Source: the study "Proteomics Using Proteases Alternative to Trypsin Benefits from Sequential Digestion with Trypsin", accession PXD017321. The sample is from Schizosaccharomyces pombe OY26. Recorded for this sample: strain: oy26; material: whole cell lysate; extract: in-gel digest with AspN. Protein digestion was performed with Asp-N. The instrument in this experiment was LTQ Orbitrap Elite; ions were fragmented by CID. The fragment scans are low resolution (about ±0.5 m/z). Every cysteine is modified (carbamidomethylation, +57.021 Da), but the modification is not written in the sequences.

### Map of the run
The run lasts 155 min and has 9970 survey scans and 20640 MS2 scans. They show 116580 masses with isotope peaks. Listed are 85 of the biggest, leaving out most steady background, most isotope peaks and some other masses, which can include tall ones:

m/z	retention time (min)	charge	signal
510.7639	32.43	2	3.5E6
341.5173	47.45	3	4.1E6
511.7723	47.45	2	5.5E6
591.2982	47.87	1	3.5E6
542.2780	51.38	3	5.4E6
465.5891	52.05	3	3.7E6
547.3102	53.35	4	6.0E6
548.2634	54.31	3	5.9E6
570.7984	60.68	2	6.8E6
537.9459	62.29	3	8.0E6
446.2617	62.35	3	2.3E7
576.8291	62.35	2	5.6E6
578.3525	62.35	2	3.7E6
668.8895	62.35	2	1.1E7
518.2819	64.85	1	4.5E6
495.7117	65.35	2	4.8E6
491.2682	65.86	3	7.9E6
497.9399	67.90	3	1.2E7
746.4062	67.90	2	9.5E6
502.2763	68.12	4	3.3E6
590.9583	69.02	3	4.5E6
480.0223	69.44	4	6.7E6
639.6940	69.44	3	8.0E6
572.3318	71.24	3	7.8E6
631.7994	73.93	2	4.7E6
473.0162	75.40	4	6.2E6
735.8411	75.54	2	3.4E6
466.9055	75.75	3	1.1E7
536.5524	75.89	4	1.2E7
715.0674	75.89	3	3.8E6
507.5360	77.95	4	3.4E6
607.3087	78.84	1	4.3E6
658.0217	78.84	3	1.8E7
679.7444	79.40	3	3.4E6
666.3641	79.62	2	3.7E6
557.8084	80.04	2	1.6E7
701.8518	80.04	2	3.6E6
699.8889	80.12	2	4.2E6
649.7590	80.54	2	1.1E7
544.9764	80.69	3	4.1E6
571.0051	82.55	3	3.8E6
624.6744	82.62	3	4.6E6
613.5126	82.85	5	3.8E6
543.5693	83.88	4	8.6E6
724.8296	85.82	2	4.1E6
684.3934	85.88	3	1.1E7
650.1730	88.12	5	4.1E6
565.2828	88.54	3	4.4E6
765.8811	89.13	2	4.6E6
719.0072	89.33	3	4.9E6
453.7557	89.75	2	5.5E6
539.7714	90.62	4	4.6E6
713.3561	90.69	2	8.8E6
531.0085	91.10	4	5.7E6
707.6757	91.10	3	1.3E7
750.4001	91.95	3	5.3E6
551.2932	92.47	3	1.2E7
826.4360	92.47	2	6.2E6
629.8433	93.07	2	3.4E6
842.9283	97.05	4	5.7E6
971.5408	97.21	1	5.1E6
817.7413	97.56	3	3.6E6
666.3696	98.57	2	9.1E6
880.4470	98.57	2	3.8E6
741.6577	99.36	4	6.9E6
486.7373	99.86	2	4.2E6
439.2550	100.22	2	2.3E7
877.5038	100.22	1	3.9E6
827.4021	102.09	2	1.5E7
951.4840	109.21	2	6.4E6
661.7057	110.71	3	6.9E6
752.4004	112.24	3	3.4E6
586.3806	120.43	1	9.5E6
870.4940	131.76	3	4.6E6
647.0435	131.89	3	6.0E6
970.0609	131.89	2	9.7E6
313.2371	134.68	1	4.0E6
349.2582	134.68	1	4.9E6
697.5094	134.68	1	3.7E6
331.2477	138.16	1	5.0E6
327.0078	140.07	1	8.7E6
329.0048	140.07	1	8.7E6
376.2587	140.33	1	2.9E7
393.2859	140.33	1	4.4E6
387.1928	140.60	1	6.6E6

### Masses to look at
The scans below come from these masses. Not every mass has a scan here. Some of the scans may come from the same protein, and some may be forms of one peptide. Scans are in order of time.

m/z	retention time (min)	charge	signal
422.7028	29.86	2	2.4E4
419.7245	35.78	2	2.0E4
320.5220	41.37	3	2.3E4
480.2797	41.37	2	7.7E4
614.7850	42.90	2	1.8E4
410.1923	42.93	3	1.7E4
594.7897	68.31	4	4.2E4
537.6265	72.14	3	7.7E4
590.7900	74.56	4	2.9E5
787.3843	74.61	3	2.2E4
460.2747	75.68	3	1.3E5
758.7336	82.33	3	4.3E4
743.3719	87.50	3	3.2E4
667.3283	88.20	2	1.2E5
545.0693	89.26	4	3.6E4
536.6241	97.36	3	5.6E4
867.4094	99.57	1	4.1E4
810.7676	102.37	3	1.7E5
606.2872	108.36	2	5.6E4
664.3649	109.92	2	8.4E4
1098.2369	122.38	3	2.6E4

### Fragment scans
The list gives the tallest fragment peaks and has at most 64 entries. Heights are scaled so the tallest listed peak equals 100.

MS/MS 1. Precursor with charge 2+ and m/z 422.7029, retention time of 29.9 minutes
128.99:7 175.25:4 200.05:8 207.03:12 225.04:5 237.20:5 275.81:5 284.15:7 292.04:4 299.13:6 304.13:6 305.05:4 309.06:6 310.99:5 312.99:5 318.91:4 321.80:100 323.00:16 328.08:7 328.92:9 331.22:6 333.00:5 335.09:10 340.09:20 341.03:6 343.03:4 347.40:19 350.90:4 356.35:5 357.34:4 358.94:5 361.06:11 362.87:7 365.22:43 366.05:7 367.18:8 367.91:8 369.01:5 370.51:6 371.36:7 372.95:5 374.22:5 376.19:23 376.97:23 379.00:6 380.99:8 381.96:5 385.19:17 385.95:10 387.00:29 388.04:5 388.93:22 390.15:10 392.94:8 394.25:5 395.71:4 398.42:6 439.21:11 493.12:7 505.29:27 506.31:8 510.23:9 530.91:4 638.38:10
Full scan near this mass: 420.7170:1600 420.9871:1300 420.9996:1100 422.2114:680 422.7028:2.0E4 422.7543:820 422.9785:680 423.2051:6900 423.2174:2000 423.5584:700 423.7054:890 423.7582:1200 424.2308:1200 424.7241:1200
Call: DSHVAKMG, firm, 99%
Marked peaks: y(2) = 207.03, y(6)^2 = 321.80, y(3) = 335.09, b(3) = 340.09, y(7)^2 = 365.22, b(7)^2 = 385.19, b(4) = 439.21, y(5) = 505.29, y(5) iso1 = 506.31, b(5) = 510.23, b(6) = 638.38

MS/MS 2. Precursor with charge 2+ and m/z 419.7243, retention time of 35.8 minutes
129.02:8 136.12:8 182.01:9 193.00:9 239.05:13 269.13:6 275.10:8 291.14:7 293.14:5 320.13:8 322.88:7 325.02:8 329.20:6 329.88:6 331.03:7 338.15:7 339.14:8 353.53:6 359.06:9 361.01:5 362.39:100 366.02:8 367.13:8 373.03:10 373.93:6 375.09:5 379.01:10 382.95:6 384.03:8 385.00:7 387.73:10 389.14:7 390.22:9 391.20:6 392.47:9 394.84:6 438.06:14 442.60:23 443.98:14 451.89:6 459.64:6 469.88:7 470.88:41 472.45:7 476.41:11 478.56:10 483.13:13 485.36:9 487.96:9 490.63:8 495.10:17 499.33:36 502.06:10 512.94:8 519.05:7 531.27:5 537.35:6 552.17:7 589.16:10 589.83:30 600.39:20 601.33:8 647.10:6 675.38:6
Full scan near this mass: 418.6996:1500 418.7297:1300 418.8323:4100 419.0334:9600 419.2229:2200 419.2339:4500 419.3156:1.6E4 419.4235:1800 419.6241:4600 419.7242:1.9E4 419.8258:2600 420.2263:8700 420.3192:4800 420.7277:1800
Call: DSRIKGY, firm, 98%
Marked peaks: immonium Y = 136.12, y(1) = 182.01, y(2) = 239.05, a(3) = 331.03, b(3) = 359.06, y(6)^2 = 362.39, y(3) = 367.13, b(5) = 600.39, b(5) iso1 = 601.33

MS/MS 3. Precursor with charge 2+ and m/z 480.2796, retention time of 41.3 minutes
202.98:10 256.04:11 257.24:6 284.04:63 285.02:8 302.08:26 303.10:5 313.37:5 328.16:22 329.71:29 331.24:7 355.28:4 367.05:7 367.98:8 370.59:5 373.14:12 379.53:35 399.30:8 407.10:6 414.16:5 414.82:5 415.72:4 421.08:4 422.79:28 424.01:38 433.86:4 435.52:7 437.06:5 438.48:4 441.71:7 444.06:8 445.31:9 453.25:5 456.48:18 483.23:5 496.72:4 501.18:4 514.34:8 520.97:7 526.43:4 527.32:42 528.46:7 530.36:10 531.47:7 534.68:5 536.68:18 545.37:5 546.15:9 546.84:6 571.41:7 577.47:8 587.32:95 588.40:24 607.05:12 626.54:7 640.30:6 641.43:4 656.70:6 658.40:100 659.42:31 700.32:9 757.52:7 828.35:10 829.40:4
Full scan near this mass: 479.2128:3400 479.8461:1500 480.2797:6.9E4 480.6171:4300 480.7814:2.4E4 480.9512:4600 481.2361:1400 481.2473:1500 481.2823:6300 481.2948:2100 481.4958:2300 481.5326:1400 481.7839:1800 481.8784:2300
Call: DSVAGAKAKL, firm, 99%
Marked peaks: b(2) = 202.98, b(3)-18 = 284.04, b(3) = 302.08, y(7)^2 = 329.71, y(3) = 331.24, b(4) = 373.14, y(8)^2 = 379.53, y(9)^2 = 422.79, b(6)-18 = 483.23, b(6) = 501.18, y(5) = 530.36, y(6) = 587.32, y(6) iso1 = 588.40, y(7) = 658.40, y(7) iso1 = 659.42, b(8) = 700.32, y(8) = 757.52, b(9) = 828.35, b(9) iso1 = 829.40

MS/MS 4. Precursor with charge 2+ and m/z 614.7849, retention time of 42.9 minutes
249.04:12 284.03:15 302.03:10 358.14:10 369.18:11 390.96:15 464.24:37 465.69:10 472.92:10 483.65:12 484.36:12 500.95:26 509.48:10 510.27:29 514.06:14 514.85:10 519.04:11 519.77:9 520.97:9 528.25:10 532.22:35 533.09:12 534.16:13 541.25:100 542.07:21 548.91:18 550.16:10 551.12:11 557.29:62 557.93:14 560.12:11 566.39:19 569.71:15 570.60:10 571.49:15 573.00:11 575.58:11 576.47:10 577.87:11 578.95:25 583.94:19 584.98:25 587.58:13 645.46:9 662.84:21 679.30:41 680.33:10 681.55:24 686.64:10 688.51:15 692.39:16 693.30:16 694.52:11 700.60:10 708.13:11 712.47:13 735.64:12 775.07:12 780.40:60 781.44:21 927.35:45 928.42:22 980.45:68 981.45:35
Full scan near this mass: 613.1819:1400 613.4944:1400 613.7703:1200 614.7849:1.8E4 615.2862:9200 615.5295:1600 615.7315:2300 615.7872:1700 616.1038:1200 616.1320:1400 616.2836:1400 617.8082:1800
Call: DSVFSRCKTE, firm, 99%
Marked peaks: y(2) = 249.04, b(3)-18 = 284.03, b(3) = 302.03, y(7)^2 = 464.24, b(9)^2 = 541.25, y(9)^2 = 557.29, b(6) = 692.39, y(5) = 693.30, y(6) = 780.40, y(6) iso1 = 781.44, y(7) = 927.35, y(7) iso1 = 928.42, b(8) = 980.45, b(8) iso1 = 981.45

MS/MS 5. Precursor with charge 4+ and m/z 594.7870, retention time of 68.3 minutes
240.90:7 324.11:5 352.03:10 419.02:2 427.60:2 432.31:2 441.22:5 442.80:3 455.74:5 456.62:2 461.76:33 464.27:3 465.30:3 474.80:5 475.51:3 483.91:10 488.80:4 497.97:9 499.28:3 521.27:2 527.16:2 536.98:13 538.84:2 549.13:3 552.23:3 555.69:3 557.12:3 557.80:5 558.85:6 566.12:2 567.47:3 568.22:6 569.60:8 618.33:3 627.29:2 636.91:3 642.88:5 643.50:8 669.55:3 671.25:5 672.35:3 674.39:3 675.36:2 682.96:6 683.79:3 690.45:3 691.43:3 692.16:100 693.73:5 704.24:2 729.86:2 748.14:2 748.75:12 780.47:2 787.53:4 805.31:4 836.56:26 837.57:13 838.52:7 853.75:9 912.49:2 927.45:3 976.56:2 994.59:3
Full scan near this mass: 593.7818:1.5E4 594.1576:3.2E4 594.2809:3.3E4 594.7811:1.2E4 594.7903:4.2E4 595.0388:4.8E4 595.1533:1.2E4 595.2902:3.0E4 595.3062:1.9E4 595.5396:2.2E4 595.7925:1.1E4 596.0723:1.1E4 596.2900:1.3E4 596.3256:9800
Call: [+42.0106]-M[+15.9949]DKHTPLLPGDSVFSRCKTE, firm, 98%
Marked peaks: y(12)^3 = 461.76, b(13)^3 = 483.91, b(8)^2 = 497.97, y(4) or y(14)^3 = 536.98, b(4)-18 = 552.23, y(15)^3 = 569.60, y(11)^2 = 643.50, b(5) = 671.25, y(12)^2 = 692.16, y(13)^2 = 748.75, y(6) = 780.47, y(15)^2 = 853.75, y(7) = 927.45, b(8) = 994.59

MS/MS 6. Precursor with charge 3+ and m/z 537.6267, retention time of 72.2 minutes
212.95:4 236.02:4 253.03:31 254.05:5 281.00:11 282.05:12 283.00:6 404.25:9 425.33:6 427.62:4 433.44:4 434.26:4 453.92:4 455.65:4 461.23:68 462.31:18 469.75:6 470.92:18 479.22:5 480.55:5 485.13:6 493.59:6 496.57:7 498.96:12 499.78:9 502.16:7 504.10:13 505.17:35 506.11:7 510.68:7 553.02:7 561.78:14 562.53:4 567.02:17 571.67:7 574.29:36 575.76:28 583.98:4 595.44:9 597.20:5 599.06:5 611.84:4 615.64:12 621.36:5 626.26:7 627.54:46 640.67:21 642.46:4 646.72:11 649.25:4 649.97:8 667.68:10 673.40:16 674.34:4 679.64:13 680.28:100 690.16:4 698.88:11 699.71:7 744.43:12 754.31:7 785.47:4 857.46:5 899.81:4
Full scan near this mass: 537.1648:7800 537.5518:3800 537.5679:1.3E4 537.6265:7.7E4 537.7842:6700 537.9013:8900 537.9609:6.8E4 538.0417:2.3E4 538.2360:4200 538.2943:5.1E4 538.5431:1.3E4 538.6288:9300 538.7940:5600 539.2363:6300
Call: DHPEFKIAVLGASAR, good, 90%
Marked peaks: b(2) = 253.03, y(4) = 404.25, b(7)^2 = 434.26, y(5) = 461.23, y(5) iso1 = 462.31, b(8)^2 = 469.75, b(4) = 479.22, y(11)^2 or b(10)-18^2 = 567.02, y(6) = 574.29, b(10)^2 = 575.76, b(11)-18^2 = 595.44, b(5) = 626.26, y(7) = 673.40, y(13)^2 = 680.28, y(8) = 744.43, b(6) = 754.31, y(9) = 857.46

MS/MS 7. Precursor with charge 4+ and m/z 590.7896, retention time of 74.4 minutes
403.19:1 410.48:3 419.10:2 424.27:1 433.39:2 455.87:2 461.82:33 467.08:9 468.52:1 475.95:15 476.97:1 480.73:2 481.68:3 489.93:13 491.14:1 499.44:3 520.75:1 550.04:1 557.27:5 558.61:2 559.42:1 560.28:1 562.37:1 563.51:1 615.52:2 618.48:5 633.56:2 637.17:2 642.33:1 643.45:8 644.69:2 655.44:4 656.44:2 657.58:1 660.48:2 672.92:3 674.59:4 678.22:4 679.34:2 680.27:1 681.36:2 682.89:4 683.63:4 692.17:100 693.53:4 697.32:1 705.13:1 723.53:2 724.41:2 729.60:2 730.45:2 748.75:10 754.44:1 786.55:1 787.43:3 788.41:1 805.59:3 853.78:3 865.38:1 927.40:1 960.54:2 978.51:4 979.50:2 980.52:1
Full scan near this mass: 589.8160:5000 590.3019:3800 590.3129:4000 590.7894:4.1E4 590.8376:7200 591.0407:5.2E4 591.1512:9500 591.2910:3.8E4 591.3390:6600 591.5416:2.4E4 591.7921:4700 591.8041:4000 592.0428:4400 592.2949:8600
Relative to scan 5, the neutral mass is about 15.99 Da lighter. Shared peaks include that scan's y(11)^2, y(12)^2, y(12)^3, y(13)^2 and y(15)^2. Shifted by that mass, divided by the ion's charge: that scan's b(5) to 655.44, b(8) to 978.51, b(8)^2 to 489.93.
Call: [+42.0106]-MDKHTPLLPGDSVFSRCKTE, firm, 99%
Marked peaks: b(7)^2 = 433.39, y(12)^3 = 461.82, b(8)^2 = 489.93, y(11)^2 = 643.45, b(5) = 655.44, b(5) iso1 = 656.44, y(12)^2 = 692.17, y(5) = 693.53, y(13)^2 = 748.75, y(15)^2 = 853.78, b(8)-18 = 960.54, b(8) = 978.51, b(8) iso1 = 979.50

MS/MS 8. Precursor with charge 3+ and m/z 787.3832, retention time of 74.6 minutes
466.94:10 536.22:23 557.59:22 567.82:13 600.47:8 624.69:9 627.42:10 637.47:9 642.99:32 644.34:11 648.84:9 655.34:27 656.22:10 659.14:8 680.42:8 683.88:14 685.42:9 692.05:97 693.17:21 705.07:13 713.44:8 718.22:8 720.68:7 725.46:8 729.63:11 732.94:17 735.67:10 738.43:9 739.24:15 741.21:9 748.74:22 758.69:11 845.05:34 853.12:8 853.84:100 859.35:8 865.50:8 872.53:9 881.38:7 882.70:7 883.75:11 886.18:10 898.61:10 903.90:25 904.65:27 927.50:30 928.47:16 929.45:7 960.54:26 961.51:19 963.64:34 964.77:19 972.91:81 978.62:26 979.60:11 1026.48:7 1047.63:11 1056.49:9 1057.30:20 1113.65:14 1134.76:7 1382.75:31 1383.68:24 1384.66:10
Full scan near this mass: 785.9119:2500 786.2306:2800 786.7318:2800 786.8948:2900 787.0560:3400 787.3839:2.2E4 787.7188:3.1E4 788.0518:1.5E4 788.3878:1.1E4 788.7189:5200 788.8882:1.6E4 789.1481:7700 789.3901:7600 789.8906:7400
The same neutral mass as scan 7, at another charge and at about the same time. The peaks in common include that scan's b(5), b(8), y(12)^2, y(13)^2 and y(15)^2.
Call: [+42.0106]-MDKHTPLLPGDSVFSRCKTE, firm, 98%
Marked peaks: b(4)-18 = 536.22, b(11)^2 = 624.69, b(5) = 655.34, b(5) iso1 = 656.22, b(12)-18^2 = 659.14, y(12)^2 = 692.05, b(18)^3 = 705.07, y(13)^2 = 748.74, y(15)^2 = 853.84, b(7) = 865.50, y(7) = 927.50, y(7) iso1 = 928.47, b(8)-18 = 960.54, y(17)-18^2 = 963.64, y(17)^2 = 972.91, b(8) = 978.62, b(8) iso1 = 979.60, y(8) = 1026.48, a(9) or b(18)-18^2 = 1047.63, b(18)^2 = 1056.49, y(9) = 1113.65, y(12) = 1382.75, y(12) iso1 = 1383.68

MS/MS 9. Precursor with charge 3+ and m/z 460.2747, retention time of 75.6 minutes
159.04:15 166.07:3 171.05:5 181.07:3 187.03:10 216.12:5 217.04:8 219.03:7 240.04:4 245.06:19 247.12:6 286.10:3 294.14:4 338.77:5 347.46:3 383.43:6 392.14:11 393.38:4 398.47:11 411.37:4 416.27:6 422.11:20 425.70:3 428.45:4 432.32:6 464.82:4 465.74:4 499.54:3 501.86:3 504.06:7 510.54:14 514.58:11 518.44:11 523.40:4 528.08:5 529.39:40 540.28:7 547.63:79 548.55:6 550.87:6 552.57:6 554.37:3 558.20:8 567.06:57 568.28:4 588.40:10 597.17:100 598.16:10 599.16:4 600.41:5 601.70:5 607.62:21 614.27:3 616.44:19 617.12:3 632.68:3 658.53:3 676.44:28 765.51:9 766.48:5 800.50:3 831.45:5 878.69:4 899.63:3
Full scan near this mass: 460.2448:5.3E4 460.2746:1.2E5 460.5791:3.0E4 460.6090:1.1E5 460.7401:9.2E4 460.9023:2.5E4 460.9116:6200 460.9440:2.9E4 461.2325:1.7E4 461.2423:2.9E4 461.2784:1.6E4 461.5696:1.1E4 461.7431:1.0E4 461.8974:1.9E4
Call: DAVSKLPKFVKF, firm, 99%
Marked peaks: a(2) = 159.04, y(1) = 166.07, b(2) = 187.03, b(3) = 286.10, y(2) = 294.14, y(6)^2 = 383.43, y(10)^3 = 398.47, y(11)^3 = 422.11, y(4) = 540.28, y(9)^2 = 547.63, y(10)^2 = 597.17, b(11)^2 = 607.62, b(6) = 614.27, y(6) = 765.51, y(6) iso1 = 766.48

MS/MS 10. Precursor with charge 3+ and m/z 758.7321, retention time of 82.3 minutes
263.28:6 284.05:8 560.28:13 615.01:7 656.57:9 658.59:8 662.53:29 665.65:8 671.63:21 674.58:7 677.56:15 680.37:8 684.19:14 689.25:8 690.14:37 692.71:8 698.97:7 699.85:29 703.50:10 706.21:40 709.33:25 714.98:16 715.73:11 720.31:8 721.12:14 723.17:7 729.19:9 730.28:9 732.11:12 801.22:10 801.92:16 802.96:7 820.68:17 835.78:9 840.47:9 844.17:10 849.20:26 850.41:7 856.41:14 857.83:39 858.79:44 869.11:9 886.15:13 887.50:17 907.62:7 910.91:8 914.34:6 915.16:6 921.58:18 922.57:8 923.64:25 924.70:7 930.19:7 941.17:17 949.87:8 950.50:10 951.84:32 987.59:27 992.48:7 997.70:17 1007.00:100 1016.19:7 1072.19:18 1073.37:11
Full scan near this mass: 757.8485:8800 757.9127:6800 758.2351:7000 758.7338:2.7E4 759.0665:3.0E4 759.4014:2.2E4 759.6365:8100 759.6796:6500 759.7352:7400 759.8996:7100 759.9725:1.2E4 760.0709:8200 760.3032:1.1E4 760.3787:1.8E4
Call: DSVAGAKAKLEECNKLPSIMI, firm, 99%
Marked peaks: y(2) = 263.28, b(3)-18 = 284.05, y(5) = 560.28, y(18)^3 or y(11)-18^2 = 658.59, b(13)^2 = 680.37, b(16)^2 = 857.83, y(15)^2 = 887.50, b(18)-18^2 = 941.17, b(18)^2 = 949.87, y(17)^2 = 951.84, b(19)-18^2 = 997.70, b(19)^2 = 1007.00, b(20)^2 = 1072.19

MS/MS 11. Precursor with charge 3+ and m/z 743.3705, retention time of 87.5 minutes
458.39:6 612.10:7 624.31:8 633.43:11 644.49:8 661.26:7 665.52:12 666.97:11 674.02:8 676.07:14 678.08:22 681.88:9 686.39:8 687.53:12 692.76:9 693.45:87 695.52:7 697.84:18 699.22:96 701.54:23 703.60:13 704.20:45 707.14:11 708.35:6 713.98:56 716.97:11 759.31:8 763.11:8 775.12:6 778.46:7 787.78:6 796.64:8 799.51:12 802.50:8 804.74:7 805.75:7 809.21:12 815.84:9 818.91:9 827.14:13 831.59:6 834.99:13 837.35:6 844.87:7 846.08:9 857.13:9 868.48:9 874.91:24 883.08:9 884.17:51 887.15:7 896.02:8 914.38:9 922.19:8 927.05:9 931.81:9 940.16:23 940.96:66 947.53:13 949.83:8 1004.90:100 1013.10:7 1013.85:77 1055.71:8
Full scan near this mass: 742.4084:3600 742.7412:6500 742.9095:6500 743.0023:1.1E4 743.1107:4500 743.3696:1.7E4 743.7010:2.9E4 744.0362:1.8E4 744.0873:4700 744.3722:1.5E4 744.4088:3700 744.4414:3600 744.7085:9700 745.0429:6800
Call: DPKFAKQVGEGMIDSYIQTT, good, 90%
Marked peaks: b(6) = 687.53, b(13)^2 = 701.54, b(15)^2 = 802.50, b(16)-18^2 = 874.91, b(16)^2 = 884.17, b(8) = 914.38, b(17)^2 = 940.96, b(18)^2 = 1004.90

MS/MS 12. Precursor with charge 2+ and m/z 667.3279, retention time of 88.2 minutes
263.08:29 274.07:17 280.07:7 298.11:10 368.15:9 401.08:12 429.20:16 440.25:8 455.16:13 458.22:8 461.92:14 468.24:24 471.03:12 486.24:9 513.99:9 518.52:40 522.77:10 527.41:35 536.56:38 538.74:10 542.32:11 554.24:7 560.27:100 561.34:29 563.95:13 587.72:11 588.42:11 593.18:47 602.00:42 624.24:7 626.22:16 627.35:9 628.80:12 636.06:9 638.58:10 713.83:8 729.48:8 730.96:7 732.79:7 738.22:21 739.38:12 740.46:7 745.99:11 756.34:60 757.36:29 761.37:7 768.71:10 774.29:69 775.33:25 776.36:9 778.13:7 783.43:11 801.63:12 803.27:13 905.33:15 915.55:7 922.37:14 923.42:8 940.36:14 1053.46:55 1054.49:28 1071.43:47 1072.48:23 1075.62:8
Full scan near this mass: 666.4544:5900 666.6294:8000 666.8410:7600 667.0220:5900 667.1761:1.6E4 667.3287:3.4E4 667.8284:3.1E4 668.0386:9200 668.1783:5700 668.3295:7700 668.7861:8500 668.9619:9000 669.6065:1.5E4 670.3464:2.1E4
Relative to scan 10, this peptide measures about 940.53 Da lighter. The peaks in common include that scan's y(2) and y(5). Moved by the same mass, divided by the ion's charge: scan 10's b(19)^2 to 536.56 (b(9)^2 here), b(20)^2 to 602.00 (b(10)^2 here).
Call: EECNKLPSIMI, firm, 99%
Marked peaks: y(2) = 263.08, b(3)-18 = 401.08, y(8)^2 = 458.22, b(9)^2 = 536.56, y(5) = 560.27, y(5) iso1 = 561.34, b(10)^2 = 602.00, b(6)-18 = 756.34, b(6)-18 iso1 = 757.36, b(6) = 774.29, b(6) iso1 = 775.33, y(7)-18 = 783.43, y(7) = 801.63, y(8) = 915.55, b(8)-18 = 940.36, b(9)-18 = 1053.46, b(9)-18 iso1 = 1054.49, b(9) = 1071.43, b(9) iso1 = 1072.48, y(9) = 1075.62

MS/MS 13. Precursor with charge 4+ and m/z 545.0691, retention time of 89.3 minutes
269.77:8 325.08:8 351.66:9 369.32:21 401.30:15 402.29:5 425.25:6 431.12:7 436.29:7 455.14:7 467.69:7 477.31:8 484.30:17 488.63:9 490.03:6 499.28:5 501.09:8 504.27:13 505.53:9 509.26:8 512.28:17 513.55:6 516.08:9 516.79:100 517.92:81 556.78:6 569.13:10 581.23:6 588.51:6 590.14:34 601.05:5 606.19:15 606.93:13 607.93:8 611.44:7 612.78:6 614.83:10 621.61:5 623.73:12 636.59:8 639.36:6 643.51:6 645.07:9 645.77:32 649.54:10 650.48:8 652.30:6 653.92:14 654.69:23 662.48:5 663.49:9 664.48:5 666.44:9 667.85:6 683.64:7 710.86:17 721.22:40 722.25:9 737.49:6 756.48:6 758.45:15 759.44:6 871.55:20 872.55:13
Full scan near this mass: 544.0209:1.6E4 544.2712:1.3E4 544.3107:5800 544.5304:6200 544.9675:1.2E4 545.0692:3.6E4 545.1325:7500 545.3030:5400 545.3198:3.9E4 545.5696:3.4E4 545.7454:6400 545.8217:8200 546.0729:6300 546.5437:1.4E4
Call: DLRPYLLKLNVDAQHRLL, firm, 99%
Marked peaks: y(6)^2 = 369.32, y(3) = 401.30, y(3) iso1 = 402.29, y(10)^2 = 590.14, y(11)^2 = 653.92, b(11)^2 = 663.49, y(5) = 666.44, y(12)^2 = 710.86, b(12)^2 = 721.22, y(6) = 737.49, b(13)^2 = 756.48, b(6) = 758.45, b(6) iso1 = 759.44, b(7) = 871.55, b(7) iso1 = 872.55

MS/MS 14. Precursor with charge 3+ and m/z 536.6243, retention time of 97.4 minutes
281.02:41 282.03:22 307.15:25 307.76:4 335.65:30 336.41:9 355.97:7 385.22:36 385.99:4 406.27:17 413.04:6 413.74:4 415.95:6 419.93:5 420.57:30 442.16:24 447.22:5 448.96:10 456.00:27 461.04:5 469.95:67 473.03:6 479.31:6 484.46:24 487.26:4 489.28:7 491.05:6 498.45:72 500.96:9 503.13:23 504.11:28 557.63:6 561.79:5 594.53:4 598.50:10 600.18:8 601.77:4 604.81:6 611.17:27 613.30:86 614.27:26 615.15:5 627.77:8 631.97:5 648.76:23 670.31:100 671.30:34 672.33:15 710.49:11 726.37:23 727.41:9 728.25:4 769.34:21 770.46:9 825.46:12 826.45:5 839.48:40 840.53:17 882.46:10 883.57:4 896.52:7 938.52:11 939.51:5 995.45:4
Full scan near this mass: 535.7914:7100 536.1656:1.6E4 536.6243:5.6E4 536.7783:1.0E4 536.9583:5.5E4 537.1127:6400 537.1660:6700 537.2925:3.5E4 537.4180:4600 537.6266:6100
Call: DDRLLLIVGPCSLH, firm, 99%
Marked peaks: b(5)^2 or y(5)^2 = 307.15, y(6)^2 = 335.65, y(7)^2 = 385.22, b(7)^2 = 420.57, y(8)^2 = 442.16, b(8)^2 = 469.95, y(9)^2 or b(9)^2 = 498.45, y(5) or b(5) = 613.30, y(6) = 670.31, y(6) iso1 = 671.30, b(6) = 726.37, b(6) iso1 = 727.41, y(7) = 769.34, y(7) iso1 = 770.46, b(7) = 839.48, b(7) iso1 = 840.53, y(8) = 882.46, y(8) iso1 = 883.57, b(8) = 938.52, b(8) iso1 = 939.51

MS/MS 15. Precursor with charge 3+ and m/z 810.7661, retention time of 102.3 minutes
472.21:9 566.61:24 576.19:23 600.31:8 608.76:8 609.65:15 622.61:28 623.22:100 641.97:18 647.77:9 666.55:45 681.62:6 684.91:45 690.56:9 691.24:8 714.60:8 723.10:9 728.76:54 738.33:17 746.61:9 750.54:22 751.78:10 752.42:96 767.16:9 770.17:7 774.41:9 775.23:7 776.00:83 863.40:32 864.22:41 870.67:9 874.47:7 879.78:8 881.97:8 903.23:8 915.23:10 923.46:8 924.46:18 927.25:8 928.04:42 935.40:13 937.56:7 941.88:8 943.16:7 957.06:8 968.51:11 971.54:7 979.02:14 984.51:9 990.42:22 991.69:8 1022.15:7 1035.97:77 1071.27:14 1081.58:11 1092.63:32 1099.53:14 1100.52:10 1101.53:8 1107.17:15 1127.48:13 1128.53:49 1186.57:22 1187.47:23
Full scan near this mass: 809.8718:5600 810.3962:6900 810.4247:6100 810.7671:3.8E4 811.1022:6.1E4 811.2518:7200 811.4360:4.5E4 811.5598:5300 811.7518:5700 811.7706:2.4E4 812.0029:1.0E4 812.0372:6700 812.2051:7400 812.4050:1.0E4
Call: DSRIKGYDPVISPALIQSELAAS, firm, 99%
Marked peaks: b(4) = 472.21, b(10)^2 = 566.61, b(16)^3 = 576.19, b(5) = 600.31, b(11)^2 = 623.22, b(12)^2 = 666.55, b(20)^3 = 728.76, b(14)^2 = 750.54, b(21)^3 = 752.42, b(22)^3 = 776.00, b(16)^2 = 863.40, b(8) = 935.40, y(10)-18 = 984.51, b(19)^2 = 1035.97, y(11) = 1099.53, y(11) iso1 = 1100.52, b(21)^2 = 1127.48, y(12) = 1186.57

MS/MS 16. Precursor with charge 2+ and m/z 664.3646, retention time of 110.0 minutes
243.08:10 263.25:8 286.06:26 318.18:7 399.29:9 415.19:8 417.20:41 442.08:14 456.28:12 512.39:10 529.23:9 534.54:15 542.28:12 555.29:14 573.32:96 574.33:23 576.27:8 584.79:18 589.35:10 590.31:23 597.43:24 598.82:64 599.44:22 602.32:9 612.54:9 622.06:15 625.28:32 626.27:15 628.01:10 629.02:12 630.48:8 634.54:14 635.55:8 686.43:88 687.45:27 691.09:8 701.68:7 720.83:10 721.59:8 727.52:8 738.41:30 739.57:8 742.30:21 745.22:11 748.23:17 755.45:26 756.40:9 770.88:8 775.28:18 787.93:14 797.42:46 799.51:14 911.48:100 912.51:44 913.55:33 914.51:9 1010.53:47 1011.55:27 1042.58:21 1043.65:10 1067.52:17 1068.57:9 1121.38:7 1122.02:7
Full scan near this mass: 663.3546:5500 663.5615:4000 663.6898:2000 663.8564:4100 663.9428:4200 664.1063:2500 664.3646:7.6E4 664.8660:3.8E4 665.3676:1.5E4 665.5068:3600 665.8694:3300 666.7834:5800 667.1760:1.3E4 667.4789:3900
Call: DGIENILRVGEL, firm, 99%
Marked peaks: y(2)-18 = 243.08, b(3) = 286.06, y(3) = 318.18, b(4) = 415.19, y(4) = 417.20, b(5) = 529.23, y(5)-18 = 555.29, y(5) = 573.32, y(5) iso1 = 574.33, b(11)^2 = 598.82, b(6)-17 = 625.28, b(6)-17 iso1 = 626.27, y(6) = 686.43, y(6) iso1 = 687.45, b(7)-17 = 738.41, b(7)-17 iso1 = 739.57, b(7) = 755.45, b(7) iso1 = 756.40, y(7) = 799.51, b(8) = 911.48, b(8) iso1 = 912.51, y(8) = 913.55, y(8) iso1 = 914.51, b(9) = 1010.53, b(9) iso1 = 1011.55, y(9) = 1042.58, y(9) iso1 = 1043.65, b(10) = 1067.52, b(10) iso1 = 1068.57

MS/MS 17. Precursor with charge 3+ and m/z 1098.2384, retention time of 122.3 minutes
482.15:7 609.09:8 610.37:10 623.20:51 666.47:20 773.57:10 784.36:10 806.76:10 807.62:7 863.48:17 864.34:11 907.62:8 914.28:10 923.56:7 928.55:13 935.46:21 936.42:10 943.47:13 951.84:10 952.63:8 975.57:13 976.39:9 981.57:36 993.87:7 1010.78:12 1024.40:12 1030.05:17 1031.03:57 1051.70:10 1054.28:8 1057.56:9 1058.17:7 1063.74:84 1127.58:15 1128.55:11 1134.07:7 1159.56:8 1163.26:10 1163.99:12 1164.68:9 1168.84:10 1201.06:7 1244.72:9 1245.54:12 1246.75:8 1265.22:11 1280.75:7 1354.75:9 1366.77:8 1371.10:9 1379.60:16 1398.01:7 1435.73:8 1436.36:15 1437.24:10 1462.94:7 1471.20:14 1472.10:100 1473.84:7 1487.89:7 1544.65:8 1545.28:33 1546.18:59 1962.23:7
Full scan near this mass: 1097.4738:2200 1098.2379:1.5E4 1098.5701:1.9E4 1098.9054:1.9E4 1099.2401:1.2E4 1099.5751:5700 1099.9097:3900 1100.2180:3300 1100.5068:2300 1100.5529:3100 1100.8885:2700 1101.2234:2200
Compared with scan 15, the neutral mass is about 862.42 Da heavier. Recurring here: that scan's b(8), b(11)^2, b(12)^2 and b(21)^2. Moved by the same mass: that scan's y(11) to 1962.23 (y(19) here).
Call: DSRIKGYDPVISPALIQSELAASDETLAFVS, good, 90%
Marked peaks: b(11)^2 = 623.20, b(12)^2 = 666.47, b(15)^2 = 806.76, b(16)^2 or y(8)-18 = 863.48, b(8) = 935.46, b(8) iso1 = 936.42, b(28)^3 = 981.57, y(29)^3 = 1031.03, b(21)^2 = 1127.58, b(22)^2 = 1163.26, b(11) = 1244.72, b(26)^2 = 1379.60, b(27)^2 = 1435.73, b(28)^2 = 1471.20, b(29)^2 = 1545.28, y(29)^2 = 1546.18, y(19) = 1962.23

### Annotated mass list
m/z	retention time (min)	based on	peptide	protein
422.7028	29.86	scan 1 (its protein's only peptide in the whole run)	DSHVAKMG	hpt1 (rests on one peptide)
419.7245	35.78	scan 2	DSRIKGY	SPAC24H6.10c
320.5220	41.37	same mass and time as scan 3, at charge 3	DSVAGAKAKL	SPAC24H6.10c
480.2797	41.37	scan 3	DSVAGAKAKL	SPAC24H6.10c
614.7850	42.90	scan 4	DSVFSRCKTE	SPAC24H6.10c
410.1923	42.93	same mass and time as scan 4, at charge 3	DSVFSRCKTE	SPAC24H6.10c
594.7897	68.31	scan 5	[+42.0106]-M[+15.9949]DKHTPLLPGDSVFSRCKTE	SPAC24H6.10c
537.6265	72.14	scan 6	DHPEFKIAVLGASAR	-
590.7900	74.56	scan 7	[+42.0106]-MDKHTPLLPGDSVFSRCKTE	SPAC24H6.10c
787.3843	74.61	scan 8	[+42.0106]-MDKHTPLLPGDSVFSRCKTE	SPAC24H6.10c
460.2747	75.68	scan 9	DAVSKLPKFVKF	arm1
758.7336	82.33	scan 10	DSVAGAKAKLEECNKLPSIMI	SPAC24H6.10c
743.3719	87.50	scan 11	DPKFAKQVGEGMIDSYIQTT	arm1
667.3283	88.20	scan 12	EECNKLPSIMI	SPAC24H6.10c
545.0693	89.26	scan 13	DLRPYLLKLNVDAQHRLL	arm1
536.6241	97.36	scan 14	DDRLLLIVGPCSLH	SPAC24H6.10c
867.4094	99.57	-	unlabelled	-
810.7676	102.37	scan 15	DSRIKGYDPVISPALIQSELAAS	SPAC24H6.10c
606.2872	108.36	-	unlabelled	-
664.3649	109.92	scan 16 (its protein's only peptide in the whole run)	DGIENILRVGEL	cut15 (rests on one peptide)
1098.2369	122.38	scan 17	DSRIKGYDPVISPALIQSELAASDETLAFVS	SPAC24H6.10c

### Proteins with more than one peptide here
- Scans 2, 3, 4, 5, 7, 8, 10, 12, 14, 15 and 17: 9 peptides of Putative phospho-2-dehydro-3-deoxyheptonate aldolase (SPAC24H6.10c, Q09755). These scans cover residues 1-51, 65-78 and 259-279 of its 368 residues.
- Scans 9, 11 and 13: 3 peptides of N-terminal acetyltransferase B complex subunit arm1 (arm1, Q9Y809). These scans cover residues 300-317 and 780-811 of its 811 residues.